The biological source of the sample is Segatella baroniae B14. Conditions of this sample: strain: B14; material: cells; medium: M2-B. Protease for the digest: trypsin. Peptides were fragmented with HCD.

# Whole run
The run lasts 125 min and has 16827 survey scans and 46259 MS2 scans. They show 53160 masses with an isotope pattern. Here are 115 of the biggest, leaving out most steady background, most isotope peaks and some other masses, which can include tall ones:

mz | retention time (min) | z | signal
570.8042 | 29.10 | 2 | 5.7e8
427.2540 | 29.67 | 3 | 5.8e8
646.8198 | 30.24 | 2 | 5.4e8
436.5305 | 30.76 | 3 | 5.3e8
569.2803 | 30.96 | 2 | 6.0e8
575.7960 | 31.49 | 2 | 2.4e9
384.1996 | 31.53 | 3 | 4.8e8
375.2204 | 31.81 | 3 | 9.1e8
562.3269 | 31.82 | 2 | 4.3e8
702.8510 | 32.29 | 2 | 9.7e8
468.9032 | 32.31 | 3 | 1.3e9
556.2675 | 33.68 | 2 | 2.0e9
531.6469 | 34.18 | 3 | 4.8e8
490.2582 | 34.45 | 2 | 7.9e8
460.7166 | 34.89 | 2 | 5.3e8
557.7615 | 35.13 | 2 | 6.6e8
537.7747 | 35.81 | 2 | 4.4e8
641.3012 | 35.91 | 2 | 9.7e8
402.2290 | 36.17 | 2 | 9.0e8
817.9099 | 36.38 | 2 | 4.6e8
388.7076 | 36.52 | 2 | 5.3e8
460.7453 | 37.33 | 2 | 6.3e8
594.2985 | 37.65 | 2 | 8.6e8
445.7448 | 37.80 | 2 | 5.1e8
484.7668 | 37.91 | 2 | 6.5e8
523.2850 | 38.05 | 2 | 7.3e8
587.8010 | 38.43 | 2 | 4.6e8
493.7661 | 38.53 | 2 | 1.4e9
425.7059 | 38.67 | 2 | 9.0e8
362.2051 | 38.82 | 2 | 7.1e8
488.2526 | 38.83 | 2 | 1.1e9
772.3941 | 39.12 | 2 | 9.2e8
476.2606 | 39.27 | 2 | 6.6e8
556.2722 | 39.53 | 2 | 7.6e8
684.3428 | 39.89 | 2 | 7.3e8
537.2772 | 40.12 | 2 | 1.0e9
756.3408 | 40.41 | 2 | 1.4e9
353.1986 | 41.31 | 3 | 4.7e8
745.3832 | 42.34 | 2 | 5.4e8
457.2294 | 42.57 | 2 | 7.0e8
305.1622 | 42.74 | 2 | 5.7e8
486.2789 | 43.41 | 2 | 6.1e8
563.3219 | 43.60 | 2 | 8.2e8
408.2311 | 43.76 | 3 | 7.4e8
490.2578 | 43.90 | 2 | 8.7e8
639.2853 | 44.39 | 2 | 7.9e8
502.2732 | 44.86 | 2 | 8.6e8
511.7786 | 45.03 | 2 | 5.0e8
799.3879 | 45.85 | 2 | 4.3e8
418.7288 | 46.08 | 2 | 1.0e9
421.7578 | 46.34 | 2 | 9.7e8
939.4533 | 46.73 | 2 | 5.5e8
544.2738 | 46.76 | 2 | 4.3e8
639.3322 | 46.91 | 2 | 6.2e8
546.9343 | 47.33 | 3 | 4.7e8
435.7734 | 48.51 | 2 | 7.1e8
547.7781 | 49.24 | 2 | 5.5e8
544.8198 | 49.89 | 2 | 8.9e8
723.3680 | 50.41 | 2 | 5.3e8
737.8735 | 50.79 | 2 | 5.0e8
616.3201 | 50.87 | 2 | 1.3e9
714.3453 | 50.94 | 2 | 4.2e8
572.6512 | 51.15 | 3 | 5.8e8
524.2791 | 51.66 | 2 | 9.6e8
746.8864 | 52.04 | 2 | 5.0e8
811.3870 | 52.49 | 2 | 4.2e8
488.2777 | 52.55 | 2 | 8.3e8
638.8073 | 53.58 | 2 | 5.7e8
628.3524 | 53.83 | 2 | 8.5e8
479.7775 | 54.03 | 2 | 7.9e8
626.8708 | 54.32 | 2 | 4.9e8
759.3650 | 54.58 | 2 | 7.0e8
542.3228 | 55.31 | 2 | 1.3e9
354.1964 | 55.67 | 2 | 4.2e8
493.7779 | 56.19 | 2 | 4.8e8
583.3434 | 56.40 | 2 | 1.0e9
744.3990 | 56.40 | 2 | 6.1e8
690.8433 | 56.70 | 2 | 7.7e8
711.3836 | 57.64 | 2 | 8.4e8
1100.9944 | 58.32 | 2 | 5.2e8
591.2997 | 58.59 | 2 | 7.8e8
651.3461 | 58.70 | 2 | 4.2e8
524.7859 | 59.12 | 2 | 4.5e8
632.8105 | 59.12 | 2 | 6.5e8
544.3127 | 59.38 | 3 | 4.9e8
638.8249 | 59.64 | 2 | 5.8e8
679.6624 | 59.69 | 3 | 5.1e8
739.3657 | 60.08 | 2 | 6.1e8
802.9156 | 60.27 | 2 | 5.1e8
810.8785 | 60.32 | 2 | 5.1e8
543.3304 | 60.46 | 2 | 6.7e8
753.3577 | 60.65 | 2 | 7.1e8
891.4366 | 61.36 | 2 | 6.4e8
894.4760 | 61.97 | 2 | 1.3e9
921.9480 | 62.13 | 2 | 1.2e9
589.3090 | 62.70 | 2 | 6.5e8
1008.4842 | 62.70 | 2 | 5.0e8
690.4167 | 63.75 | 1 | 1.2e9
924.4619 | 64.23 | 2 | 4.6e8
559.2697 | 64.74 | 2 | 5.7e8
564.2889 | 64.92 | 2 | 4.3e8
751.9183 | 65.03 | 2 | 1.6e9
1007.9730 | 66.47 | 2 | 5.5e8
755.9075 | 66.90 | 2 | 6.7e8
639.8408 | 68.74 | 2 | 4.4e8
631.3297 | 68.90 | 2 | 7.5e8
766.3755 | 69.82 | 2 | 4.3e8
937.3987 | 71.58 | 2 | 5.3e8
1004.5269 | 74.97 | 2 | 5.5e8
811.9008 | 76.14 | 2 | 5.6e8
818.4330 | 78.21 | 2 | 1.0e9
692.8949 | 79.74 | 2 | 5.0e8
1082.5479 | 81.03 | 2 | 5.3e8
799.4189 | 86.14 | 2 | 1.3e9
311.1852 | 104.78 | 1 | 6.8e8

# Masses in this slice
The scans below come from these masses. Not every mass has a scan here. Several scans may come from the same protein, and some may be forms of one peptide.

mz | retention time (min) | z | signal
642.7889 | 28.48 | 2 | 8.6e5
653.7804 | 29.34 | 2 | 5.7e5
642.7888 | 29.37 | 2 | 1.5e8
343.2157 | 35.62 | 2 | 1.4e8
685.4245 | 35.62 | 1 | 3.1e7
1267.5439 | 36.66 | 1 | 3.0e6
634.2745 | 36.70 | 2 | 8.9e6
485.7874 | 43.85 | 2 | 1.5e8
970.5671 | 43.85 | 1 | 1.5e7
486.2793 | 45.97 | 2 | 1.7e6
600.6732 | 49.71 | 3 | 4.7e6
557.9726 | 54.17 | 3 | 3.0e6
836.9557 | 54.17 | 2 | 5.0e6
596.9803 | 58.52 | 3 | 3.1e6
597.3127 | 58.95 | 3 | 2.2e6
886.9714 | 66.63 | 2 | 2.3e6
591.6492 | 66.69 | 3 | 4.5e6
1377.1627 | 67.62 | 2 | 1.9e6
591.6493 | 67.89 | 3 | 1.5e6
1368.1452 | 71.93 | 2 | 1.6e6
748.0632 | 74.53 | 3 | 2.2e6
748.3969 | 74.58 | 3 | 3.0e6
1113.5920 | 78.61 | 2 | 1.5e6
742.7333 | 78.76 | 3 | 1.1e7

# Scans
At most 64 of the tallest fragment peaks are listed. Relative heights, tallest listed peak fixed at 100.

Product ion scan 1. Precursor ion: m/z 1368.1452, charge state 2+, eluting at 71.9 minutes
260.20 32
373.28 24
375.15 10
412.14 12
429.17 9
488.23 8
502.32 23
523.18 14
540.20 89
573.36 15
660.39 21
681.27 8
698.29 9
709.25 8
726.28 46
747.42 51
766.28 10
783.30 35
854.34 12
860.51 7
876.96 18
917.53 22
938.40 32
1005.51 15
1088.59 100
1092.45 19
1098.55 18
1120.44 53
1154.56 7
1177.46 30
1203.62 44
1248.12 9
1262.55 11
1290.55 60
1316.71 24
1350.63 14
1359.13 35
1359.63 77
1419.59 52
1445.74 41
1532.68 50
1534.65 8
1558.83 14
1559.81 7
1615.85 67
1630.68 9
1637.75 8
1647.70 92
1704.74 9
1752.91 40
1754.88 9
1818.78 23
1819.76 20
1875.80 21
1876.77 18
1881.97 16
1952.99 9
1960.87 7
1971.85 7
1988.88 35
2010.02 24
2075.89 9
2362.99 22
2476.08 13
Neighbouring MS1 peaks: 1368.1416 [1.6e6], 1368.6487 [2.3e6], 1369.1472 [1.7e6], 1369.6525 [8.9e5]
Possible identities:
* (pyro)-QEGNQWGAEHGIEIDGNGISSAEILK [99%]
Source protein: TonB-dependent receptor (PBR_1563, D8DTX7, Segatella baroniae)
Assigned peaks: 260.20 (y2) | 373.28 (y3) | 375.15 (internal SSAE) | 412.14 (b4) | 502.32 (y4) | 523.18 (b5-NH3) | 540.20 (b5) | 573.36 (y5) | 660.39 (y6) | 709.25 (b6-NH3) | 726.28 (b6) | 747.42 (y7) | 766.28 (b7-NH3) | 783.30 (b7) | 854.34 (b8) | 860.51 (y8) | 876.96 (y17(2+)) | 917.53 (y9) | 938.40 (b18(2+)) | 1005.51 (y20(2+)) | 1088.59 (y11) | 1092.45 (a10) | 1098.55 (y21(2+)) | 1120.44 (b10) | 1177.46 (b11) | 1203.62 (y12) | 1248.12 (y24(2+)) | 1262.55 (a12) | 1290.55 (b12) | 1316.71 (y13) | 1359.13 (parent-H2O(2+)) | 1359.63 (parent-NH3(2+)) | 1419.59 (b13) | 1445.74 (y14) | 1532.68 (b14) | 1558.83 (y15) | 1615.85 (y16) | 1630.68 (b15-NH3) | 1647.70 (b15) | 1752.91 (y17) | 1818.78 (b17) | 1875.80 (b18) | 1881.97 (y18) | 1952.99 (y19) | 1960.87 (a19) | 1971.85 (b19-NH3) | 1988.88 (b19) | 2010.02 (y20) | 2075.89 (b20) | 2362.99 (b23) | 2476.08 (b24)

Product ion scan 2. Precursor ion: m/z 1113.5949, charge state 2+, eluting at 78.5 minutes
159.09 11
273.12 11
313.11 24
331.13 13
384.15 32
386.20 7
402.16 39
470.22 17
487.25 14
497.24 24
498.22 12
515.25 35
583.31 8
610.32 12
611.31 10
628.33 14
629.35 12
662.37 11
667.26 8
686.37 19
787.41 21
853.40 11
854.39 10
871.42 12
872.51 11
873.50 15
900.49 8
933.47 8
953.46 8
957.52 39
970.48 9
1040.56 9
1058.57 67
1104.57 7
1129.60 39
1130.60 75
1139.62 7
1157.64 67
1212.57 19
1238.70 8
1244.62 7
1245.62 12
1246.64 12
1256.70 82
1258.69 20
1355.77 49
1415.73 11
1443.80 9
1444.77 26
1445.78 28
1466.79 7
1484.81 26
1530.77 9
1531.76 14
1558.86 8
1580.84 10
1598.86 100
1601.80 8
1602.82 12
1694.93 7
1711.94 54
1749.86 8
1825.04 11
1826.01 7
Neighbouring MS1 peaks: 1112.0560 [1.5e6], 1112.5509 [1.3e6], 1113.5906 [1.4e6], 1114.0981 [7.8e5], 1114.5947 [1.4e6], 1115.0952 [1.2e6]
Possible identities:
* ESNALINEVVVTGLTGHTLMK [99%]
Source protein: TonB-dependent receptor (PBR_1563, D8DTX7, Segatella baroniae)
Assigned peaks: 273.12 (internal SNA) | 313.11 (b3-H2O) | 331.13 (b3) | 384.15 (b4-H2O) | 386.20 (internal SNAL) | 402.16 (b4) | 487.25 (a5) | 497.24 (b5-H2O) | 498.22 (b5-NH3) | 515.25 (b5) | 610.32 (b6-H2O) | 628.33 (b6) | 629.35 (y5) | 686.37 (y6) | 787.41 (y7) | 853.40 (b8-H2O) | 854.39 (b8-NH3) | 871.42 (b8) | 900.49 (y8) | 953.46 (b9-NH3) | 957.52 (y9) | 970.48 (b9) | 1058.57 (y10) | 1139.62 (y11-H2O) | 1157.64 (y11) | 1238.70 (y12-H2O) | 1256.70 (y12) | 1355.77 (y13) | 1466.79 (y14-H2O) | 1484.81 (y14) | 1598.86 (y15) | 1694.93 (y16-NH3) | 1711.94 (y16) | 1825.04 (y17)

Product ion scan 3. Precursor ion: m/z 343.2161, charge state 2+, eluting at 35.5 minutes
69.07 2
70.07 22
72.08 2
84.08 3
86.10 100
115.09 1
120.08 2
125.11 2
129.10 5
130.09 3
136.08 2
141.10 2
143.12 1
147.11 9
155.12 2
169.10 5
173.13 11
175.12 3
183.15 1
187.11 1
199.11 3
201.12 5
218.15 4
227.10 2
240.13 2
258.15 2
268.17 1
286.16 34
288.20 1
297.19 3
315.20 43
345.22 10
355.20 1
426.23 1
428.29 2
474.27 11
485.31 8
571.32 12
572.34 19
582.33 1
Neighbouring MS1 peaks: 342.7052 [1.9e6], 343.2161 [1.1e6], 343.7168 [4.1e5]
Possible identities:
* LSGLPAK [99%]
Source protein: TonB-dependent receptor (PBR_1563, D8DTX7, Segatella baroniae)
Assigned peaks: 70.07 (immonium P) | 84.08 (immonium K-NH3) | 86.10 (immonium L/I) | 129.10 (y1-H2O) | 130.09 (y1-NH3) | 141.10 (internal PA-CO) | 147.11 (y1) | 169.10 (internal PA) | 173.13 (a2) | 201.12 (b2) | 218.15 (y2) | 240.13 (b3-H2O) | 258.15 (b3) | 268.17 (internal GLP) | 297.19 (y3-H2O) | 315.20 (y3) | 355.20 (internal SGLP) | 428.29 (y4) | 485.31 (y5) | 572.34 (y6)

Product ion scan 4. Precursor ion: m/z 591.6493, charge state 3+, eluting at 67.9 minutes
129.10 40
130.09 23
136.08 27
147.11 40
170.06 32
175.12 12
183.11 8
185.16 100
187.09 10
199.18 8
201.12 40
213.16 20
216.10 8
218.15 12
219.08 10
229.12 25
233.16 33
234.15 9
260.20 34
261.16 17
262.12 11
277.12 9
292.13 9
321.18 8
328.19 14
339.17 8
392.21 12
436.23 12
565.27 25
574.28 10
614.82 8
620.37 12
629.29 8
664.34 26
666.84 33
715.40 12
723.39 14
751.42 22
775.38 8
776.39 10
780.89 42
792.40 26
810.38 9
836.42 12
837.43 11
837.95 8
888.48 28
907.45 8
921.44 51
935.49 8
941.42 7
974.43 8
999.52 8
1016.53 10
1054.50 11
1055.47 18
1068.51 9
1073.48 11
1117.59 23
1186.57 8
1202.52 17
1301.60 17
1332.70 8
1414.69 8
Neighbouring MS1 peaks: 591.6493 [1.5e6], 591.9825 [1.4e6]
Possible identities:
* VIDLSQTQHMNFVLK [99%]
Source protein: TonB-dependent receptor (PBR_1563, D8DTX7, Segatella baroniae)
Assigned peaks: 129.10 (y1-H2O) | 130.09 (y1-NH3) | 147.11 (y1) | 183.11 (internal LS-H2O) | 185.16 (a2) | 201.12 (internal LS) | 213.16 (b2) | 216.10 (internal SQ) | 229.12 (internal ID) | 260.20 (y2) | 262.12 (internal NF) | 328.19 (b3) | 436.23 (y7-NH3(2+)) | 620.37 (y5) | 666.84 (y11(2+)) | 723.39 (y12(2+)) | 751.42 (y6) | 780.89 (y13(2+)) | 837.43 (y14(2+)) | 888.48 (y7) | 999.52 (y8-NH3) | 1016.53 (y8) | 1117.59 (y9) | 1414.69 (b12)

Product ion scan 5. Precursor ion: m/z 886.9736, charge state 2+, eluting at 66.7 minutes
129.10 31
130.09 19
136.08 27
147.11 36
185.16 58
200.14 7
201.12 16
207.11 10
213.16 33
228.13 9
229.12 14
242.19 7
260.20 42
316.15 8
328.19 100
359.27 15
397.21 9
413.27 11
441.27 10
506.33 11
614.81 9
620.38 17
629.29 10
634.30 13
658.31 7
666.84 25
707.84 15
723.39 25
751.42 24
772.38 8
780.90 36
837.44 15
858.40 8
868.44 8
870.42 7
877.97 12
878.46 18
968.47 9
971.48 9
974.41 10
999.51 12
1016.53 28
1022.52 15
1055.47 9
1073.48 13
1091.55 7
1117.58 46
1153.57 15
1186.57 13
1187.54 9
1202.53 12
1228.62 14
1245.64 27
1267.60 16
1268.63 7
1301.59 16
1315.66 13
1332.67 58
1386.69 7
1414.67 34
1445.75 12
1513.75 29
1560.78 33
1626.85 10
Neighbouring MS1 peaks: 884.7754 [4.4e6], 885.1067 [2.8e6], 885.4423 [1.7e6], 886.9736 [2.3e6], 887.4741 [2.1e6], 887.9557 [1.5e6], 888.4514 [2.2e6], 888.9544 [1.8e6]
The same neutral mass as scan 4, in a different charge state. The peaks in common include scan 4's y5, y6, y8, y9, y11(2+), y12(2+), y13(2+) and y14(2+).
Possible identities:
* VIDLSQTQHMNFVLK [99%]
Source protein: TonB-dependent receptor (PBR_1563, D8DTX7, Segatella baroniae)
Assigned peaks: 129.10 (y1-H2O) | 130.09 (y1-NH3) | 147.11 (y1) | 185.16 (a2) | 201.12 (internal LS) | 213.16 (b2) | 229.12 (internal ID) | 242.19 (y2-H2O) | 260.20 (y2) | 316.15 (internal DLS) | 328.19 (b3) | 359.27 (y3) | 413.27 (a4) | 441.27 (b4) | 506.33 (y4) | 614.81 (y10-NH3(2+)) | 620.38 (y5) | 634.30 (b11(2+)) | 666.84 (y11(2+)) | 707.84 (b12(2+)) | 723.39 (y12(2+)) | 751.42 (y6) | 772.38 (y13-NH3(2+)) | 780.90 (y13(2+)) | 837.44 (y14(2+)) | 868.44 (b8-NH3) | 877.97 (parent-H2O(2+)) | 878.46 (parent-NH3(2+)) | 999.51 (y8-NH3) | 1016.53 (y8) | 1022.52 (b9) | 1117.58 (y9) | 1153.57 (b10) | 1228.62 (y10-NH3) | 1245.64 (y10) | 1267.60 (b11) | 1315.66 (y11-NH3) | 1332.67 (y11) | 1386.69 (a12) | 1414.67 (b12) | 1445.75 (y12) | 1513.75 (b13) | 1560.78 (y13) | 1626.85 (b14)

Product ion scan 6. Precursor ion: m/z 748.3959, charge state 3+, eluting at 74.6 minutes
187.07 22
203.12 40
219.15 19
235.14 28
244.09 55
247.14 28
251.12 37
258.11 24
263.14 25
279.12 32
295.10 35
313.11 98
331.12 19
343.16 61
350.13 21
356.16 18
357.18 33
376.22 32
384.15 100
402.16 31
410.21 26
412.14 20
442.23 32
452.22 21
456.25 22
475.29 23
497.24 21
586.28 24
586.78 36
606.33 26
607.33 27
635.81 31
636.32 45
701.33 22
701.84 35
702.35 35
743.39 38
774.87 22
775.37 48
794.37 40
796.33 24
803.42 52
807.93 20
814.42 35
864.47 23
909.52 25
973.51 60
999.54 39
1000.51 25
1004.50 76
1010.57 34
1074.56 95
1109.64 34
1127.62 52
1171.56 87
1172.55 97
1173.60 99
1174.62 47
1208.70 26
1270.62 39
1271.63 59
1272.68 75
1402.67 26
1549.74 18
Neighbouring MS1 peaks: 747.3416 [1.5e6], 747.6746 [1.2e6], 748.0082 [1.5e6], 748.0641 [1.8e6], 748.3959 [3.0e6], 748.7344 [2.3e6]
Possible identities:
* ESNALINEVVVTGLTGHTLM(ox)K selected as M+1 [85%]
* another sequence or form [15%]
Source protein: TonB-dependent receptor (PBR_1563, D8DTX7, Segatella baroniae)
Assigned peaks: 313.11 (b3-H2O) | 331.12 (b3) | 343.16 (internal NEV) | 357.18 (internal INE) | 384.15 (b4-H2O) | 402.16 (b4) | 442.23 (internal NEVV) | 456.25 (internal INEV) | 497.24 (b5-H2O) | 807.93 (y15(2+)) | 864.47 (y16(2+)) | 909.52 (y9-CH4SO) | 973.51 (y9) | 1010.57 (y10-CH4SO) | 1074.56 (y10) | 1109.64 (y11-CH4SO) | 1208.70 (y12-CH4SO)

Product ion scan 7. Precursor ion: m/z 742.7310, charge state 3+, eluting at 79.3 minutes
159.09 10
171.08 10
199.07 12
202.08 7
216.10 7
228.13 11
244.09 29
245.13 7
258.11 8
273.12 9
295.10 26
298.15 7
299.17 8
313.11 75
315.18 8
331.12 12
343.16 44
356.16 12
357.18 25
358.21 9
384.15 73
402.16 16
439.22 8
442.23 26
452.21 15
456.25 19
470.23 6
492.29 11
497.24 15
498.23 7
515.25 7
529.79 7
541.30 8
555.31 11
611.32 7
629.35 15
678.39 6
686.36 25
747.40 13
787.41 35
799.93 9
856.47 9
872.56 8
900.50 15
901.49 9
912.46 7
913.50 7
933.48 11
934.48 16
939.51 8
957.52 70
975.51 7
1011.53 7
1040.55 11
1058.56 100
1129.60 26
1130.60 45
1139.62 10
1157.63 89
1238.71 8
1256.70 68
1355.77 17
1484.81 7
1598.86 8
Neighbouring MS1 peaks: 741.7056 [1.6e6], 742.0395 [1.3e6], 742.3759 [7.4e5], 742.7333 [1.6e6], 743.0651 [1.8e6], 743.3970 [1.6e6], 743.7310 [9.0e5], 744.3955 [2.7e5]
Same neutral mass as scan 2, in a different charge state. Recurring here: that scan's y8, y9, y10, y11, y12, y13, y14 and y15.
Possible identities:
* ESNALINEVVVTGLTGHTLMK [99%]
Source protein: TonB-dependent receptor (PBR_1563, D8DTX7, Segatella baroniae)
Assigned peaks: 199.07 (b2-H2O) | 202.08 (internal SN) | 216.10 (internal NE-CO) | 228.13 (internal IN) | 244.09 (internal NE) | 273.12 (internal SNA) | 299.17 (internal NAL) | 313.11 (b3-H2O) | 331.12 (b3) | 343.16 (internal NEV) | 357.18 (internal INE) | 384.15 (b4-H2O) | 402.16 (b4) | 442.23 (internal NEVV) | 456.25 (internal INEV) | 492.29 (y4) | 497.24 (b5-H2O) | 515.25 (b5) | 529.79 (y10(2+)) | 629.35 (y5) | 678.39 (y13(2+)) | 686.36 (y6) | 787.41 (y7) | 799.93 (y15(2+)) | 856.47 (y16(2+)) | 900.50 (y8) | 939.51 (y9-H2O) | 957.52 (y9) | 1058.56 (y10) | 1139.62 (y11-H2O) | 1157.63 (y11) | 1256.70 (y12) | 1355.77 (y13) | 1484.81 (y14) | 1598.86 (y15)

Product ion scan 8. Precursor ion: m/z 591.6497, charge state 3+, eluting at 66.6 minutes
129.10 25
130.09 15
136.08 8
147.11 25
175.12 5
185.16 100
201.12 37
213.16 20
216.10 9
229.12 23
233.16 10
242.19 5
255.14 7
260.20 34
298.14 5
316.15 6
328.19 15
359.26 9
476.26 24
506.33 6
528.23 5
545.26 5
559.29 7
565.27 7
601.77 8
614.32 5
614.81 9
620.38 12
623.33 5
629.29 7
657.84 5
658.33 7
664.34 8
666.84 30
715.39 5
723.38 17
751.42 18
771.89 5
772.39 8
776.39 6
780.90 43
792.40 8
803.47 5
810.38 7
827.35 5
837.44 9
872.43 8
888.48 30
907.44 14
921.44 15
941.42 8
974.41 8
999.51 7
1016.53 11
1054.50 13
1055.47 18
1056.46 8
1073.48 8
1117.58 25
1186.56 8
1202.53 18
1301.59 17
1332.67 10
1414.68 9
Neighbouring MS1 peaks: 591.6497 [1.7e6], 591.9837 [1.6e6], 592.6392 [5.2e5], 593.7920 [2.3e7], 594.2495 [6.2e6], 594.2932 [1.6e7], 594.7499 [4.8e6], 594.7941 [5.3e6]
Same precursor as scan 4. Shared peaks include scan 4's y6, y7, y8, y9, y11(2+), y12(2+), y13(2+) and y14(2+).
Possible identities:
* VIDLSQTQHMNFVLK [99%]
Source protein: TonB-dependent receptor (PBR_1563, D8DTX7, Segatella baroniae)
Assigned peaks: 129.10 (y1-H2O) | 130.09 (y1-NH3) | 147.11 (y1) | 185.16 (a2) | 201.12 (internal LS) | 213.16 (b2) | 216.10 (internal SQ) | 229.12 (internal ID) | 242.19 (y2-H2O) | 260.20 (y2) | 298.14 (internal DLS-H2O) | 316.15 (internal DLS) | 328.19 (b3) | 359.26 (y3) | 506.33 (y4) | 559.29 (y9(2+)) | 614.32 (y10-H2O(2+)) | 614.81 (y10-NH3(2+)) | 620.38 (y5) | 623.33 (y10(2+)) | 657.84 (y11-H2O(2+)) | 658.33 (y11-NH3(2+)) | 666.84 (y11(2+)) | 723.38 (y12(2+)) | 751.42 (y6) | 771.89 (y13-H2O(2+)) | 772.39 (y13-NH3(2+)) | 780.90 (y13(2+)) | 837.44 (y14(2+)) | 888.48 (y7) | 999.51 (y8-NH3) | 1016.53 (y8) | 1117.58 (y9) | 1332.67 (y11) | 1414.68 (b12)

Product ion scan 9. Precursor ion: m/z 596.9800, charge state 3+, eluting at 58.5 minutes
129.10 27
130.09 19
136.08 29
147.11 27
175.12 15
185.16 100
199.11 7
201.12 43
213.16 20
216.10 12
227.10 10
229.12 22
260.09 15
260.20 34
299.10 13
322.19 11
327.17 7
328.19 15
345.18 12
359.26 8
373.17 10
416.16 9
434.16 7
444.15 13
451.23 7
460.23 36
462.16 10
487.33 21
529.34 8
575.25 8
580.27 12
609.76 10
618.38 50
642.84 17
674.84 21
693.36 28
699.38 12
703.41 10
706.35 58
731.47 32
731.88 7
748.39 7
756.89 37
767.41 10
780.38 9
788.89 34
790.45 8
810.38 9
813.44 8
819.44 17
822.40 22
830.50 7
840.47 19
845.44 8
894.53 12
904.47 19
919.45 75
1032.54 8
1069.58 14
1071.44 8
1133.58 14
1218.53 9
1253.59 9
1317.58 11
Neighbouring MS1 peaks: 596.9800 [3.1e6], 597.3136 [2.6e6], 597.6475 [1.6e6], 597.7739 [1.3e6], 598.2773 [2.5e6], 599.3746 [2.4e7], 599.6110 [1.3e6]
Compared with scan 5, the neutral mass is about 15.99 Da heavier. The peaks in common include scan 5's b2, b3, y1, y2 and y3. Shifted by that mass, divided by the ion's charge: that scan's y6 to 767.41, y8 to 1032.54, y9 to 1133.58, y11(2+) to 674.84, y13(2+) to 788.89.
Possible identities:
* VIDLSQTQHM(ox)NFVLK [99%]
Source protein: TonB-dependent receptor (PBR_1563, D8DTX7, Segatella baroniae)
Assigned peaks: 129.10 (y1-H2O) | 130.09 (y1-NH3) | 147.11 (y1) | 185.16 (a2) | 213.16 (b2) | 260.20 (y2) | 328.19 (b3) | 359.26 (y3) | 642.84 (y11-CH4SO(2+)) | 674.84 (y11(2+)) | 703.41 (y6-CH4SO) | 756.89 (y13-CH4SO(2+)) | 767.41 (y6) | 780.38 (y13-NH3(2+)) | 788.89 (y13(2+)) | 813.44 (y14-CH4SO(2+)) | 840.47 (y7-CH4SO) | 845.44 (y14(2+)) | 904.47 (y7) | 1032.54 (y8) | 1069.58 (y9-CH4SO) | 1133.58 (y9)
Another precursor seems to contribute: SDGIIPASEFR, charge 2, m/z 596.30; its peaks: 175.12 (y1) | 260.09 (b3) | 322.19 (y2) | 373.17 (b4) | 451.23 (y3) | 706.35 (y6) | 819.44 (y7)

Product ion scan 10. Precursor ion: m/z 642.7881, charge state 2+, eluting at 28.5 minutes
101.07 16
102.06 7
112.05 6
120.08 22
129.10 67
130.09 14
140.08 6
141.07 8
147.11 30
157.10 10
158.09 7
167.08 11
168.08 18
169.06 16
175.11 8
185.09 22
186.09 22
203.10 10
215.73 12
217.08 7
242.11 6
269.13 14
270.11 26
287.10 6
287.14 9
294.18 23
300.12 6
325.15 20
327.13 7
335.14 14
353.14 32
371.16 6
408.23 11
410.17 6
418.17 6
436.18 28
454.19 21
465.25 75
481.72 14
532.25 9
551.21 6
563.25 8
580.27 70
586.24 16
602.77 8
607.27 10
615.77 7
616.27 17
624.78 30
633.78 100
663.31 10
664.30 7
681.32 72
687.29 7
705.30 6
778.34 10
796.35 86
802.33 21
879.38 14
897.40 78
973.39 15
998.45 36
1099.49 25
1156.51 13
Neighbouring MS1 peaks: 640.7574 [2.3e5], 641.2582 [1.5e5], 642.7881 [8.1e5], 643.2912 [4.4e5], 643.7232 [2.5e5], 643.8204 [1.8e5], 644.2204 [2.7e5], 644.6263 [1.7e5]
Possible identities:
* QGTTTDTDGNFK [99%]
Source protein: TonB-dependent receptor (PBR_1563, D8DTX7, Segatella baroniae)
Assigned peaks: 101.07 (a1) | 120.08 (immonium F) | 129.10 (y1-H2O) | 130.09 (y1-NH3) | 147.11 (y1) | 158.09 (a2) | 168.08 (b2-H2O) | 169.06 (b2-NH3) | 175.11 (internal TT-CO) | 185.09 (internal TT-H2O) | 186.09 (b2) | 203.10 (internal TT) | 217.08 (internal TD) | 269.13 (b3-H2O) | 270.11 (b3-NH3) | 287.10 (internal DGN) | 287.14 (b3) | 294.18 (y2) | 371.16 (b4-NH3) | 408.23 (y3) | 465.25 (y4) | 563.25 (y5-NH3) | 580.27 (y5) | 586.24 (b6-H2O) | 633.78 (parent-H2O(2+)) | 663.31 (y6-H2O) | 664.30 (y6-NH3) | 681.32 (y6) | 687.29 (b7-H2O) | 705.30 (b7) | 778.34 (y7-H2O) | 796.35 (y7) | 802.33 (b8-H2O) | 879.38 (y8-H2O) | 897.40 (y8) | 973.39 (b10-H2O) | 998.45 (y9) | 1099.49 (y10) | 1156.51 (y11)

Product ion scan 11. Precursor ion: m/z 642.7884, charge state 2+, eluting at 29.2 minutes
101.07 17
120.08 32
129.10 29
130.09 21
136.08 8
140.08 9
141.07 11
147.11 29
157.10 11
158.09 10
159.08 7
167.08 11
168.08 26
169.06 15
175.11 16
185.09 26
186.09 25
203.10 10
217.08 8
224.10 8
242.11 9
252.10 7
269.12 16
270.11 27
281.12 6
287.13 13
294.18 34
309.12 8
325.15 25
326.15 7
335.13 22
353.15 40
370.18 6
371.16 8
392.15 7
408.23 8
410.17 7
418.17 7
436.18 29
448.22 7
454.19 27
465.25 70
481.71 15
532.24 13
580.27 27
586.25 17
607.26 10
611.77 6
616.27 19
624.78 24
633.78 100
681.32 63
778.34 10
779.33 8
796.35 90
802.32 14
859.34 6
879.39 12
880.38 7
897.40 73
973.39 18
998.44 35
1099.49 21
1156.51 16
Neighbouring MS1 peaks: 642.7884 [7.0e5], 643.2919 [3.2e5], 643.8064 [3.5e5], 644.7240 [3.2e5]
The same precursor as scan 10. The peaks in common include that scan's y4, y5, y6, y7, y8, y9, y10 and y11.
Possible identities:
* QGTTTDTDGNFK [99%]
Source protein: TonB-dependent receptor (PBR_1563, D8DTX7, Segatella baroniae)
Assigned peaks: 101.07 (a1) | 120.08 (immonium F) | 129.10 (y1-H2O) | 130.09 (y1-NH3) | 141.07 (internal GT-H2O) | 147.11 (y1) | 158.09 (a2) | 159.08 (internal GT) | 168.08 (b2-H2O) | 169.06 (b2-NH3) | 175.11 (internal TT-CO) | 185.09 (internal TT-H2O) | 186.09 (b2) | 203.10 (internal TT) | 217.08 (internal TD) | 269.12 (b3-H2O) | 270.11 (b3-NH3) | 287.13 (b3) | 294.18 (y2) | 370.18 (b4-H2O) | 371.16 (b4-NH3) | 448.22 (y4-NH3) | 465.25 (y4) | 580.27 (y5) | 586.25 (b6-H2O) | 633.78 (parent-H2O(2+)) | 681.32 (y6) | 778.34 (y7-H2O) | 779.33 (y7-NH3) | 796.35 (y7) | 802.32 (b8-H2O) | 859.34 (b9-H2O) | 879.39 (y8-H2O) | 880.38 (y8-NH3) | 897.40 (y8) | 973.39 (b10-H2O) | 998.44 (y9) | 1099.49 (y10) | 1156.51 (y11)

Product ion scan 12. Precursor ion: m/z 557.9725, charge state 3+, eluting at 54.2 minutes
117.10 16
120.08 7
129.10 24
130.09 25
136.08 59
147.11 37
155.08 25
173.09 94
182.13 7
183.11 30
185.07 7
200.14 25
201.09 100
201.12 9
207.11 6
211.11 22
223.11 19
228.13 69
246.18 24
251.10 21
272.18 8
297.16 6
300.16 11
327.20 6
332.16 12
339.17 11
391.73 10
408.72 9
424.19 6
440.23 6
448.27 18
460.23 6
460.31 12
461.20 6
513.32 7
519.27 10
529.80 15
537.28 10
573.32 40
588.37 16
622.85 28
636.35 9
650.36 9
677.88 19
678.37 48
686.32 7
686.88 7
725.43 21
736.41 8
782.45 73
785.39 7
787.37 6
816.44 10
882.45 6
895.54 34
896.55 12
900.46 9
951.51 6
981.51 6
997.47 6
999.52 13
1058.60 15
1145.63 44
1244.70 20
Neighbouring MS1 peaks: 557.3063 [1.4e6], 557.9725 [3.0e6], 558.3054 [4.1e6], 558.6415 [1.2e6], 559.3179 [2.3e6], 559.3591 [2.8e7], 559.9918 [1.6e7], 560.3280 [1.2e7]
Possible identities:
* AEVQVSYLGHQTIVK [99%]
Source protein: TonB-dependent receptor (PBR_1563, D8DTX7, Segatella baroniae)
Assigned peaks: 129.10 (y1-H2O) | 130.09 (y1-NH3) | 136.08 (immonium Y) | 147.11 (y1) | 173.09 (a2) | 200.14 (internal VQ-CO) | 201.09 (b2) | 223.11 (internal SY-CO) | 228.13 (internal VQ) | 246.18 (y2) | 251.10 (internal SY) | 300.16 (b3) | 327.20 (internal VQV) | 391.73 (y7(2+)) | 424.19 (internal GHQT) | 448.27 (y8(2+)) | 460.31 (y4) | 529.80 (y9(2+)) | 573.32 (y10(2+)) | 588.37 (y5) | 622.85 (y11(2+)) | 677.88 (y12-H2O(2+)) | 678.37 (y12-NH3(2+)) | 686.88 (y12(2+)) | 725.43 (y6) | 736.41 (y13(2+)) | 782.45 (y7) | 895.54 (y8) | 1058.60 (y9) | 1145.63 (y10) | 1244.70 (y11)

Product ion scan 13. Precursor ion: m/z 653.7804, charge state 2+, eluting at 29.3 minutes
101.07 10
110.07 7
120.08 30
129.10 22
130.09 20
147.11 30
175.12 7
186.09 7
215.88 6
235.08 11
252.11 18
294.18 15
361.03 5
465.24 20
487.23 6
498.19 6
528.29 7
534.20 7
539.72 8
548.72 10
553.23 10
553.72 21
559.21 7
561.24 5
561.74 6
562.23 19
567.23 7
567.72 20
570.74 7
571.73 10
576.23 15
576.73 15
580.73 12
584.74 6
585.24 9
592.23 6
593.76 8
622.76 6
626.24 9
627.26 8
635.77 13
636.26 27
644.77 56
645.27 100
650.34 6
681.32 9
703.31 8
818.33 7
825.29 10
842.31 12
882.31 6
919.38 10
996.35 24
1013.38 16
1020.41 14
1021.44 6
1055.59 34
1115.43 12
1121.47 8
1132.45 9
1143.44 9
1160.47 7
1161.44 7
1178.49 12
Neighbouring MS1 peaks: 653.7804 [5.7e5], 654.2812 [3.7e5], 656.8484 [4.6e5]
Against scan 11, the neutral mass is about 21.98 Da heavier. Recurring here: that scan's b2, y1, y2, y4 and y6. Moved by the same mass: that scan's y7 to 818.33, y8 to 919.38, y9 to 1020.41, y10 to 1121.47, y11 to 1178.49.
Possible identities:
* QGTTTDTDGNFK + a sodium ion in place of a proton (+21.982 Da) (site open) [90%]
Source protein: TonB-dependent receptor (PBR_1563, D8DTX7, Segatella baroniae)
Assigned peaks: 101.07 (a1) | 120.08 (immonium F) | 129.10 (y1-H2O) | 130.09 (y1-NH3) | 147.11 (y1) | 186.09 (b2) | 294.18 (y2) | 465.24 (y4) | 561.24 (y10(2+)) | 561.74 (y10(2+) 13C) | 626.24 (b6) | 644.77 (parent-H2O(2+)) | 645.27 (parent-NH3(2+)) | 681.32 (y6) | 818.33 (y7) | 825.29 (b8-NH3) | 842.31 (b8) | 882.31 (b9-NH3) | 919.38 (y8) | 996.35 (b10-NH3) | 1013.38 (b10) | 1020.41 (y9) | 1121.47 (y10) | 1160.47 (y11-H2O) | 1178.49 (y11)

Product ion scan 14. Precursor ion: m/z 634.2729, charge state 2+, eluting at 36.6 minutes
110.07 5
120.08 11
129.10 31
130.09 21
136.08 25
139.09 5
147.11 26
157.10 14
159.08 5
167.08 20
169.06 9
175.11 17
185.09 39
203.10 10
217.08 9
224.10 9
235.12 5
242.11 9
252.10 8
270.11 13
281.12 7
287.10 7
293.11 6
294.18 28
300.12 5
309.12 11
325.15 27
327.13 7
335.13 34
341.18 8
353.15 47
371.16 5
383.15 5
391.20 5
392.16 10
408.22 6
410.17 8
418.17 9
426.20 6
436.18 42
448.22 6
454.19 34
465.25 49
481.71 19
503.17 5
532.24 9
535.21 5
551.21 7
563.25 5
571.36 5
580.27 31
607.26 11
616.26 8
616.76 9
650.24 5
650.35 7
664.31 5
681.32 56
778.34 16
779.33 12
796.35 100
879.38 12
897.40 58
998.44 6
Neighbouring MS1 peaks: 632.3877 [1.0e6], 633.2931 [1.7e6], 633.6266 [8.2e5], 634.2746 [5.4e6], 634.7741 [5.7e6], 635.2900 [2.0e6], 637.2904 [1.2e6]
Relative to scan 10, the neutral mass is about 17.03 Da lighter. The peaks in common include scan 10's y2, y3, y4, y5, y6, y7, y8 and y9. Shifted by that mass: scan 10's b2 to 169.06, b3 to 270.11.
Possible identities:
* (pyro)-QGTTTDTDGNFK [99%]
Source protein: TonB-dependent receptor (PBR_1563, D8DTX7, Segatella baroniae)
Assigned peaks: 120.08 (immonium F) | 129.10 (y1-H2O) | 130.09 (y1-NH3) | 147.11 (y1) | 159.08 (internal GT) | 169.06 (b2) | 175.11 (internal TT-CO) | 185.09 (internal TT-H2O) | 203.10 (internal TT) | 217.08 (internal TD) | 242.11 (a3) | 252.10 (b3-H2O) | 270.11 (b3) | 287.10 (internal DGN) | 294.18 (y2) | 353.15 (b4-H2O) | 391.20 (y3-NH3) | 408.22 (y3) | 448.22 (y4-NH3) | 454.19 (b5-H2O) | 465.25 (y4) | 563.25 (y5-NH3) | 580.27 (y5) | 681.32 (y6) | 778.34 (y7-H2O) | 796.35 (y7) | 879.38 (y8-H2O) | 897.40 (y8) | 998.44 (y9)

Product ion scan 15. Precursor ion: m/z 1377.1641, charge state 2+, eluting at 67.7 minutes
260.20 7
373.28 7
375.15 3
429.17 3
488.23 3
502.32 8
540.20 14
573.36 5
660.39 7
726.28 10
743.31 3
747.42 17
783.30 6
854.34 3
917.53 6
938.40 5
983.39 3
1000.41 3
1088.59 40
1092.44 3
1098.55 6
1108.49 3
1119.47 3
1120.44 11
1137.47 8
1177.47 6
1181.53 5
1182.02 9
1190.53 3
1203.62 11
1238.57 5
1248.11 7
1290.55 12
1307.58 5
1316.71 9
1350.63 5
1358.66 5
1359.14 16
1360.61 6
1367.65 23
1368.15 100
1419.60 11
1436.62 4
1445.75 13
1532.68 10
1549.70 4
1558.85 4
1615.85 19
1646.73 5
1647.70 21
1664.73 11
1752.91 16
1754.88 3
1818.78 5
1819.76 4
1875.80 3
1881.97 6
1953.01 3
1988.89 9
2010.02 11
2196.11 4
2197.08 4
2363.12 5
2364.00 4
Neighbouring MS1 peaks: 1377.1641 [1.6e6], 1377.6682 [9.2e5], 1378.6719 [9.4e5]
Possible identities:
* QEGNQWGAEHGIEIDGNGISSAEILK selected as M+1 [99%]
Source protein: TonB-dependent receptor (PBR_1563, D8DTX7, Segatella baroniae)
Assigned peaks: 260.20 (y2) | 373.28 (y3) | 375.15 (internal SSAE) | 429.17 (b4) | 502.32 (y4) | 540.20 (b5-NH3) | 573.36 (y5) | 660.39 (y6) | 726.28 (b6-NH3) | 743.31 (b6) | 747.42 (y7) | 783.30 (b7-NH3) | 854.34 (b8-NH3) | 917.53 (y9) | 938.40 (b18-NH3(2+)) | 983.39 (b9-NH3) | 1000.41 (b9) | 1088.59 (y11) | 1098.55 (y21(2+)) | 1119.47 (b10-H2O) | 1120.44 (b10-NH3) | 1137.47 (b10) | 1177.47 (b11-NH3) | 1181.53 (b23-H2O(2+)) | 1182.02 (b23-NH3(2+)) | 1190.53 (b23(2+)) | 1203.62 (y12) | 1238.57 (b24-NH3(2+)) | 1248.11 (y24(2+)) | 1290.55 (b12-NH3) | 1307.58 (b12) | 1316.71 (y13) | 1367.65 (parent-H2O(2+)) | 1368.15 (parent-NH3(2+)) | 1419.60 (b13-NH3) | 1436.62 (b13) | 1445.75 (y14) | 1532.68 (b14-NH3) | 1549.70 (b14) | 1558.85 (y15) | 1615.85 (y16) | 1646.73 (b15-H2O) | 1647.70 (b15-NH3) | 1664.73 (b15) | 1752.91 (y17) | 1818.78 (b17-NH3) | 1875.80 (b18-NH3) | 1881.97 (y18) | 1988.89 (b19-NH3) | 2010.02 (y20) | 2196.11 (y21)

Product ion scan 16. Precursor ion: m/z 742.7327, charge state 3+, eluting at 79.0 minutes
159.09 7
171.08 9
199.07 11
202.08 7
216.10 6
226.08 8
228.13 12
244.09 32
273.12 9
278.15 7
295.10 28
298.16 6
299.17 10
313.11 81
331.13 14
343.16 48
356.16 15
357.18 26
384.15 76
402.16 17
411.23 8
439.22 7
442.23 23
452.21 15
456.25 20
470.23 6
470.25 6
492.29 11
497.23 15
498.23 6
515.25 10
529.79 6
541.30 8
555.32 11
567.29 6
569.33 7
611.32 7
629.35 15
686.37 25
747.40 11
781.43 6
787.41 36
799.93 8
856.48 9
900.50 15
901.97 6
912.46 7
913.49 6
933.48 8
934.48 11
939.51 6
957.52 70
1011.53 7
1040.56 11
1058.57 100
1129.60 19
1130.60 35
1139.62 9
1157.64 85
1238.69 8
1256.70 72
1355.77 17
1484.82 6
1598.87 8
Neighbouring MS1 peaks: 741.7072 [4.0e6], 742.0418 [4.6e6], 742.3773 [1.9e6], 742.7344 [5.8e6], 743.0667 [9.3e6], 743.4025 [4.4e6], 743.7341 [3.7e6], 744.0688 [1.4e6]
The same neutral mass as scan 2, at another charge and at about the same time. Recurring here: that scan's y8, y9, y10, y11, y12, y13, y14 and y15.
Possible identities:
* ESNALINEVVVTGLTGHTLMK [99%]
Source protein: TonB-dependent receptor (PBR_1563, D8DTX7, Segatella baroniae)
Assigned peaks: 199.07 (b2-H2O) | 202.08 (internal SN) | 216.10 (internal NE-CO) | 226.08 (internal NE-H2O) | 228.13 (internal IN) | 244.09 (internal NE) | 273.12 (internal SNA) | 278.15 (y2) | 299.17 (internal NAL) | 313.11 (b3-H2O) | 331.13 (b3) | 343.16 (internal NEV) | 357.18 (internal INE) | 384.15 (b4-H2O) | 402.16 (b4) | 442.23 (internal NEVV) | 456.25 (internal INEV) | 470.25 (y9-H2O(2+)) | 492.29 (y4) | 497.23 (b5-H2O) | 515.25 (b5) | 529.79 (y10(2+)) | 629.35 (y5) | 686.37 (y6) | 787.41 (y7) | 799.93 (y15(2+)) | 856.48 (y16(2+)) | 900.50 (y8) | 939.51 (y9-H2O) | 957.52 (y9) | 1058.57 (y10) | 1139.62 (y11-H2O) | 1157.64 (y11) | 1238.69 (y12-H2O) | 1256.70 (y12) | 1355.77 (y13) | 1484.82 (y14) | 1598.87 (y15)

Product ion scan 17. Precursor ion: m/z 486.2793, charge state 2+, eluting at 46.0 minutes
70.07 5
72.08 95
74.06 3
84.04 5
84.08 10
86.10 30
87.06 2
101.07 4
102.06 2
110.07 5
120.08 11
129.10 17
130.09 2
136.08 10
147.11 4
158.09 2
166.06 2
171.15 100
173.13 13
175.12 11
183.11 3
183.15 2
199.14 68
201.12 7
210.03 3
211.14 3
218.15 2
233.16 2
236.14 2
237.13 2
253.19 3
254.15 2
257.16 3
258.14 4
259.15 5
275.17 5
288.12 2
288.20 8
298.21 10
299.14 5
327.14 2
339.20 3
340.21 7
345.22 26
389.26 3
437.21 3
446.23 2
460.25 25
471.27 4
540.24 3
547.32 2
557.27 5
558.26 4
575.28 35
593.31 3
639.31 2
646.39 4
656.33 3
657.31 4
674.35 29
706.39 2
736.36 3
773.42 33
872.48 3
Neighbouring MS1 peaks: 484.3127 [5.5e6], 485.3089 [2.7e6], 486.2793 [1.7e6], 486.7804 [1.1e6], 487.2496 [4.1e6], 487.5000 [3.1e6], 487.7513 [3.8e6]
Possible identities:
* VVVVN(deam)DGIR [99%]
Source protein: TonB-dependent receptor (PBR_1563, D8DTX7, Segatella baroniae)
Assigned peaks: 72.08 (immonium V) | 86.10 (immonium L/I) | 158.09 (y1-NH3) | 171.15 (a2) | 175.12 (y1) | 199.14 (b2) | 288.20 (y2) | 298.21 (b3) | 345.22 (y3) | 460.25 (y4) | 557.27 (y5-H2O) | 575.28 (y5) | 656.33 (y6-H2O) | 674.35 (y6) | 773.42 (y7) | 872.48 (y8)

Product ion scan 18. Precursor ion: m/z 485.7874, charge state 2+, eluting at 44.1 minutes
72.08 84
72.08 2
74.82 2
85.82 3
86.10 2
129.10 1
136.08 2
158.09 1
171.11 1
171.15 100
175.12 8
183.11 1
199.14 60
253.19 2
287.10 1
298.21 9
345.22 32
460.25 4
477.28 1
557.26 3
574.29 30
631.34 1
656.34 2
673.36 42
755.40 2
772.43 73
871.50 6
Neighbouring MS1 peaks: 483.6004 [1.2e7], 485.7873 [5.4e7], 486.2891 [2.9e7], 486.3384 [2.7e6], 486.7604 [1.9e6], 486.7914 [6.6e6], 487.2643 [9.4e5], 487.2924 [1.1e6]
Relative to scan 17, the neutral mass is about 0.98 Da lighter. Shared peaks include scan 17's b2, b3, y1, y3 and y4. Shifted by that mass: scan 17's y5 to 574.29, y6 to 673.36, y7 to 772.43, y8 to 871.50.
Possible identities:
* VVVVNDGIR [99%]
Source protein: TonB-dependent receptor (PBR_1563, D8DTX7, Segatella baroniae)
Assigned peaks: 72.08 (immonium V) | 86.10 (immonium L/I) | 158.09 (y1-NH3) | 171.11 (internal GI) | 171.15 (a2) | 175.12 (y1) | 199.14 (b2) | 287.10 (internal NDG) | 298.21 (b3) | 345.22 (y3) | 460.25 (y4) | 477.28 (parent-NH3(2+)) | 557.26 (y5-NH3) | 574.29 (y5) | 656.34 (y6-NH3) | 673.36 (y6) | 755.40 (y7-NH3) | 772.43 (y7) | 871.50 (y8)

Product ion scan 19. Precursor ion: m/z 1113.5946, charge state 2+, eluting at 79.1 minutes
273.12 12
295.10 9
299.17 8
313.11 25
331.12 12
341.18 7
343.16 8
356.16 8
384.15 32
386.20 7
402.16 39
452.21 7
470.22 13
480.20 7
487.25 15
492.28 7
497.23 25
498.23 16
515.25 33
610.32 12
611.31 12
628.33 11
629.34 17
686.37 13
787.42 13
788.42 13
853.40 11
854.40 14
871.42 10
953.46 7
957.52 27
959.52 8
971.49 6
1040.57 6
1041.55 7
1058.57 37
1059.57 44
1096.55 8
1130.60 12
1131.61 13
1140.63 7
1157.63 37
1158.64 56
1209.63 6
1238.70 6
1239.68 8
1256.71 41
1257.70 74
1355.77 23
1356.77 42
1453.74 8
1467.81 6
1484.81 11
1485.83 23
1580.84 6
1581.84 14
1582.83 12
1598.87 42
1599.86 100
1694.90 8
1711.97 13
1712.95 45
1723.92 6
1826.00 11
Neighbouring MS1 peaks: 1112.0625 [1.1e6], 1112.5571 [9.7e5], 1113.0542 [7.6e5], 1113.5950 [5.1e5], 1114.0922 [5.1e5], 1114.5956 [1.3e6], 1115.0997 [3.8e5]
Same precursor as scan 2. The peaks in common include that scan's y7, y9, y10, y11, y12, y13, y14 and y15.
Possible identities:
* ESNALINEVVVTGLTGHTLMK [99%]
Source protein: TonB-dependent receptor (PBR_1563, D8DTX7, Segatella baroniae)
Assigned peaks: 273.12 (internal SNA) | 299.17 (internal NAL) | 313.11 (b3-H2O) | 331.12 (b3) | 343.16 (internal NEV) | 384.15 (b4-H2O) | 386.20 (internal SNAL) | 402.16 (b4) | 487.25 (a5) | 492.28 (y4) | 497.23 (b5-H2O) | 515.25 (b5) | 610.32 (b6-H2O) | 628.33 (b6) | 629.34 (y5) | 686.37 (y6) | 787.42 (y7) | 788.42 (y7 13C) | 853.40 (b8-H2O) | 871.42 (b8) | 953.46 (b9-NH3) | 957.52 (y9) | 1058.57 (y10) | 1059.57 (y10 13C) | 1157.63 (y11) | 1238.70 (y12-H2O) | 1239.68 (y12-NH3) | 1256.71 (y12) | 1355.77 (y13) | 1484.81 (y14) | 1581.84 (y15-NH3) | 1598.87 (y15) | 1694.90 (y16-NH3)

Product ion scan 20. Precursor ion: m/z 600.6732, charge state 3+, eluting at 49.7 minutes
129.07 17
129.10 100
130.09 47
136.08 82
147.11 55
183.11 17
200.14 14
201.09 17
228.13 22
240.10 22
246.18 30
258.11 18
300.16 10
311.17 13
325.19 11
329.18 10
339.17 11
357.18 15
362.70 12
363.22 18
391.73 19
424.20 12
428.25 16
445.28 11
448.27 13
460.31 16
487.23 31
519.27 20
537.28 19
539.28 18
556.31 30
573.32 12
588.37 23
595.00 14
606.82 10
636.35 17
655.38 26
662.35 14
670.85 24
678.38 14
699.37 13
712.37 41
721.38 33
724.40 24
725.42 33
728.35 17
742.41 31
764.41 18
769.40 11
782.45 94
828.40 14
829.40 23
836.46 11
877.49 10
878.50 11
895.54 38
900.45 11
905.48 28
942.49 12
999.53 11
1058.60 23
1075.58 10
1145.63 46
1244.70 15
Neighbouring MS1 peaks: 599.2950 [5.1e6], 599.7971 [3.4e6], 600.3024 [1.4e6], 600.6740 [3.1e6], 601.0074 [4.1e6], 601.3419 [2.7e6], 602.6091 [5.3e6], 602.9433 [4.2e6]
Against scan 12, the neutral mass is about 128.10 Da heavier. Recurring here: that scan's y7, y7(2+), y8, y8(2+), y9, y10, y10(2+) and y11. Shifted by that mass: that scan's b2 to 329.18 (b3 here), b3 to 428.25 (b4 here).
Possible identities:
* KAEVQVSYLGHQTIVK [99%]
Source protein: TonB-dependent receptor (PBR_1563, D8DTX7, Segatella baroniae)
Assigned peaks: 129.10 (y1-H2O) | 130.09 (y1-NH3) | 136.08 (immonium Y) | 147.11 (y1) | 183.11 (b2-NH3) | 200.14 (b2) | 201.09 (internal AE) | 228.13 (internal VQ) | 246.18 (y2) | 300.16 (internal AEV) | 311.17 (b3-H2O) | 329.18 (b3) | 339.17 (internal EVQ-H2O) | 357.18 (internal EVQ) | 362.70 (b7-H2O(2+)) | 363.22 (y6(2+)) | 391.73 (y7(2+)) | 424.20 (internal GHQT) | 428.25 (b4) | 448.27 (y8(2+)) | 460.31 (y4) | 539.28 (b5-NH3) | 556.31 (b5) | 573.32 (y10(2+)) | 588.37 (y5) | 595.00 (parent-NH3(3+)) | 606.82 (b11(2+)) | 655.38 (b6) | 670.85 (b12(2+)) | 678.38 (y12-NH3(2+)) | 712.37 (b13-H2O(2+)) | 721.38 (b13(2+)) | 724.40 (b7-H2O) | 742.41 (b7) | 782.45 (y7) | 836.46 (y15(2+)) | 895.54 (y8) | 905.48 (b8) | 1058.60 (y9) | 1075.58 (b10) | 1145.63 (y10) | 1244.70 (y11)

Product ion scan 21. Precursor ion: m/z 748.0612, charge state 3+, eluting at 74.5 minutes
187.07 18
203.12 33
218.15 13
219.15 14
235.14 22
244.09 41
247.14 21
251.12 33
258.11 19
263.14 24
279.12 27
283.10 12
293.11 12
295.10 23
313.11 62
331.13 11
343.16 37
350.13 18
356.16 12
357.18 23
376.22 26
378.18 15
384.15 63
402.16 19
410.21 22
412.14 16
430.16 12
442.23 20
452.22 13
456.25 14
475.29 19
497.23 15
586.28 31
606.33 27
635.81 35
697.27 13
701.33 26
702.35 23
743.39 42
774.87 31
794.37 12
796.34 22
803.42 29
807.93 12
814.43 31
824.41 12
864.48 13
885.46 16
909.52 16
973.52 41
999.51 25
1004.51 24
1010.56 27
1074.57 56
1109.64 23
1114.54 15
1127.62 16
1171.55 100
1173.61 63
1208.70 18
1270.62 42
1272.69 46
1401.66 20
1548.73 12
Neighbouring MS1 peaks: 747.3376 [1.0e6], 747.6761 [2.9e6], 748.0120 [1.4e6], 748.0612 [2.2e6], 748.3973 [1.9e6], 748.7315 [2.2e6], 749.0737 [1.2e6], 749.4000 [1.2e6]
Relative to scan 16, this peptide measures about 15.99 Da heavier. The peaks in common include that scan's b3 and b4. Moved by the same mass: that scan's y6 to 702.35, y7 to 803.42, y9 to 973.52, y10 to 1074.57, y11 to 1173.61.
Possible identities:
* ESNALINEVVVTGLTGHTLM(ox)K [99%]
Source protein: TonB-dependent receptor (PBR_1563, D8DTX7, Segatella baroniae)
Assigned peaks: 313.11 (b3-H2O) | 331.13 (b3) | 343.16 (internal NEV) | 357.18 (internal INE) | 384.15 (b4-H2O) | 402.16 (b4) | 442.23 (internal NEVV) | 456.25 (internal INEV) | 497.23 (b5-H2O) | 702.35 (y6) | 803.42 (y7) | 807.93 (y15(2+)) | 864.48 (y16(2+)) | 909.52 (y9-CH4SO) | 973.52 (y9) | 1010.56 (y10-CH4SO) | 1074.57 (y10) | 1109.64 (y11-CH4SO) | 1173.61 (y11) | 1208.70 (y12-CH4SO) | 1272.69 (y12)
Another precursor seems to contribute: GDAGEYVFMVGDNAAHMVGTAK, charge 3, m/z 747.34; its peaks: 218.15 (y2) | 244.09 (b3) | 376.22 (y4) | 430.16 (b5) | 475.29 (y5) | 606.33 (y6) | 743.39 (y7) | 814.43 (y8) | 885.46 (y9) | 999.51 (y10) | 1114.54 (y11) | 1171.55 (y12) | 1270.62 (y13) | 1401.66 (y14) | 1548.73 (y15)

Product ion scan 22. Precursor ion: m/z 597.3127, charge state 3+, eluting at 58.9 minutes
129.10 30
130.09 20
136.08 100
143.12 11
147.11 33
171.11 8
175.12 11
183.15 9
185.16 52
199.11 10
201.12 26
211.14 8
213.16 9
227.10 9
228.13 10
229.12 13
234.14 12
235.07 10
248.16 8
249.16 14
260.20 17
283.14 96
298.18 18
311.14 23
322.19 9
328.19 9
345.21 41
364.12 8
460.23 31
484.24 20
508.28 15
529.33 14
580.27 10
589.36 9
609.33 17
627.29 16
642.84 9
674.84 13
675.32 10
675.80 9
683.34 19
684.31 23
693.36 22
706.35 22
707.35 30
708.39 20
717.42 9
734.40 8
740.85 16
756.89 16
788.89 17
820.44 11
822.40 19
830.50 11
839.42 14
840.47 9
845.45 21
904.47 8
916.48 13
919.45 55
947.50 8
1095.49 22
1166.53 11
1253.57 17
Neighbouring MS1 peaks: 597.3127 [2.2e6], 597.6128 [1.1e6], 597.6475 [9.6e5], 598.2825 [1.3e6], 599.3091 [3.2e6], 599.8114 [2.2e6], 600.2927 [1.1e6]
Possible identities:
* VIDLSQTQHM(ox)NFVLK selected as M+1 [85%]
* another sequence or form [15%]
Source protein: TonB-dependent receptor (PBR_1563, D8DTX7, Segatella baroniae)
Assigned peaks: 129.10 (y1-H2O) | 130.09 (y1-NH3) | 147.11 (y1) | 185.16 (a2) | 213.16 (b2) | 260.20 (y2) | 328.19 (b3) | 642.84 (y11-CH4SO(2+)) | 674.84 (y11(2+)) | 756.89 (y13-CH4SO(2+)) | 788.89 (y13(2+)) | 904.47 (y7)

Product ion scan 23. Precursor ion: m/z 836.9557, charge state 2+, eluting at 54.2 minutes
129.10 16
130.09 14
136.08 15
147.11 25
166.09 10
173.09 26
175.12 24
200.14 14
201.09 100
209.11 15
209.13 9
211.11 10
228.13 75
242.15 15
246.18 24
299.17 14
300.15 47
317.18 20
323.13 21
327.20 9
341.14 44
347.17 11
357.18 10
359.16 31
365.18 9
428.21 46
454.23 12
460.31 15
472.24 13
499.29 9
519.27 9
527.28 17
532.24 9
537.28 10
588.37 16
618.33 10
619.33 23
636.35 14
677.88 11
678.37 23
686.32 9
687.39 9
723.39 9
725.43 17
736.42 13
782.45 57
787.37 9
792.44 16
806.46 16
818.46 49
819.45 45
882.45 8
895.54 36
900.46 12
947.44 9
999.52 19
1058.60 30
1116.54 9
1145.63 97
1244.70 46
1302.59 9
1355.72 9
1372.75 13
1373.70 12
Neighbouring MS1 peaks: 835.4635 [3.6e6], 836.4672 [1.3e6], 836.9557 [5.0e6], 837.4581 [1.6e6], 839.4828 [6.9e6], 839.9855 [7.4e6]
Possible identities:
* AEVQVSYLGHQTIVK selected as M+1 [99%]
Source protein: TonB-dependent receptor (PBR_1563, D8DTX7, Segatella baroniae)
Assigned peaks: 129.10 (y1-H2O) | 130.09 (y1-NH3) | 136.08 (immonium Y) | 147.11 (y1) | 173.09 (a2) | 200.14 (internal VQ-CO) | 201.09 (b2) | 228.13 (internal VQ) | 246.18 (y2) | 300.15 (b3) | 327.20 (internal VQV) | 357.18 (internal EVQ) | 428.21 (b4) | 460.31 (y4) | 527.28 (b5) | 588.37 (y5) | 677.88 (y12-H2O(2+)) | 678.37 (y12-NH3(2+)) | 725.43 (y6) | 736.42 (y13(2+)) | 782.45 (y7) | 895.54 (y8) | 1058.60 (y9) | 1145.63 (y10) | 1244.70 (y11) | 1355.72 (y12-NH3) | 1372.75 (y12)

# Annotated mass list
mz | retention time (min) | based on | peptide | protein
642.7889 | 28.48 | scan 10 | QGTTTDTDGNFK | TonB-dependent receptor (D8DTX7)
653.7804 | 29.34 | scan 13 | QGTTTDTDGNFK + a sodium ion in place of a proton (+21.982 Da) (site open) | TonB-dependent receptor (D8DTX7)
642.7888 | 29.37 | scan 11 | QGTTTDTDGNFK | TonB-dependent receptor (D8DTX7)
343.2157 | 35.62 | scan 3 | LSGLPAK | TonB-dependent receptor (D8DTX7)
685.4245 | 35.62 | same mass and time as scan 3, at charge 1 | LSGLPAK | TonB-dependent receptor (D8DTX7)
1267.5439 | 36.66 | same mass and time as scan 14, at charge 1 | (pyro)-QGTTTDTDGNFK | TonB-dependent receptor (D8DTX7)
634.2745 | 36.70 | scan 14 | (pyro)-QGTTTDTDGNFK | TonB-dependent receptor (D8DTX7)
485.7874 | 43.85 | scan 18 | VVVVNDGIR | TonB-dependent receptor (D8DTX7)
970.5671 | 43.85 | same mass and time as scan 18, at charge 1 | VVVVNDGIR | TonB-dependent receptor (D8DTX7)
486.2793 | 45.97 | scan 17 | VVVVN(deam)DGIR | TonB-dependent receptor (D8DTX7)
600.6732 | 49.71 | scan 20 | KAEVQVSYLGHQTIVK | TonB-dependent receptor (D8DTX7)
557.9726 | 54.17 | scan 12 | AEVQVSYLGHQTIVK | TonB-dependent receptor (D8DTX7)
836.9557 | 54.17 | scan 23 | AEVQVSYLGHQTIVK selected as M+1 | TonB-dependent receptor (D8DTX7)
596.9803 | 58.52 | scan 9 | VIDLSQTQHM(ox)NFVLK | TonB-dependent receptor (D8DTX7)
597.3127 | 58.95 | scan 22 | VIDLSQTQHM(ox)NFVLK selected as M+1 | TonB-dependent receptor (D8DTX7)
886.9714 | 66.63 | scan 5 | VIDLSQTQHMNFVLK | TonB-dependent receptor (D8DTX7)
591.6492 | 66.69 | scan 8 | VIDLSQTQHMNFVLK | TonB-dependent receptor (D8DTX7)
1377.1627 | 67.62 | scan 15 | QEGNQWGAEHGIEIDGNGISSAEILK selected as M+1 | TonB-dependent receptor (D8DTX7)
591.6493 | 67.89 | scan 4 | VIDLSQTQHMNFVLK | TonB-dependent receptor (D8DTX7)
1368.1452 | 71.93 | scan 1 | (pyro)-QEGNQWGAEHGIEIDGNGISSAEILK | TonB-dependent receptor (D8DTX7)
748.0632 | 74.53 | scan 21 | ESNALINEVVVTGLTGHTLM(ox)K | TonB-dependent receptor (D8DTX7)
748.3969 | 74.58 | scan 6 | ESNALINEVVVTGLTGHTLM(ox)K selected as M+1 | TonB-dependent receptor (D8DTX7)
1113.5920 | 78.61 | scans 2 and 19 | ESNALINEVVVTGLTGHTLMK | TonB-dependent receptor (D8DTX7)
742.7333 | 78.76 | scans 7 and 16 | ESNALINEVVVTGLTGHTLMK | TonB-dependent receptor (D8DTX7)

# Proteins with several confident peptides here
- Scans 1, 2, 3, 4, 5, 6, 7, 8, 9, 10, 11, 12, 13, 14, 15, 16, 17, 18, 19, 20, 21, 22 and 23: 8 peptides of TonB-dependent receptor (PBR_1563, D8DTX7, Segatella baroniae). These scans cover residues 53-123 and 177-211 of its 756 residues.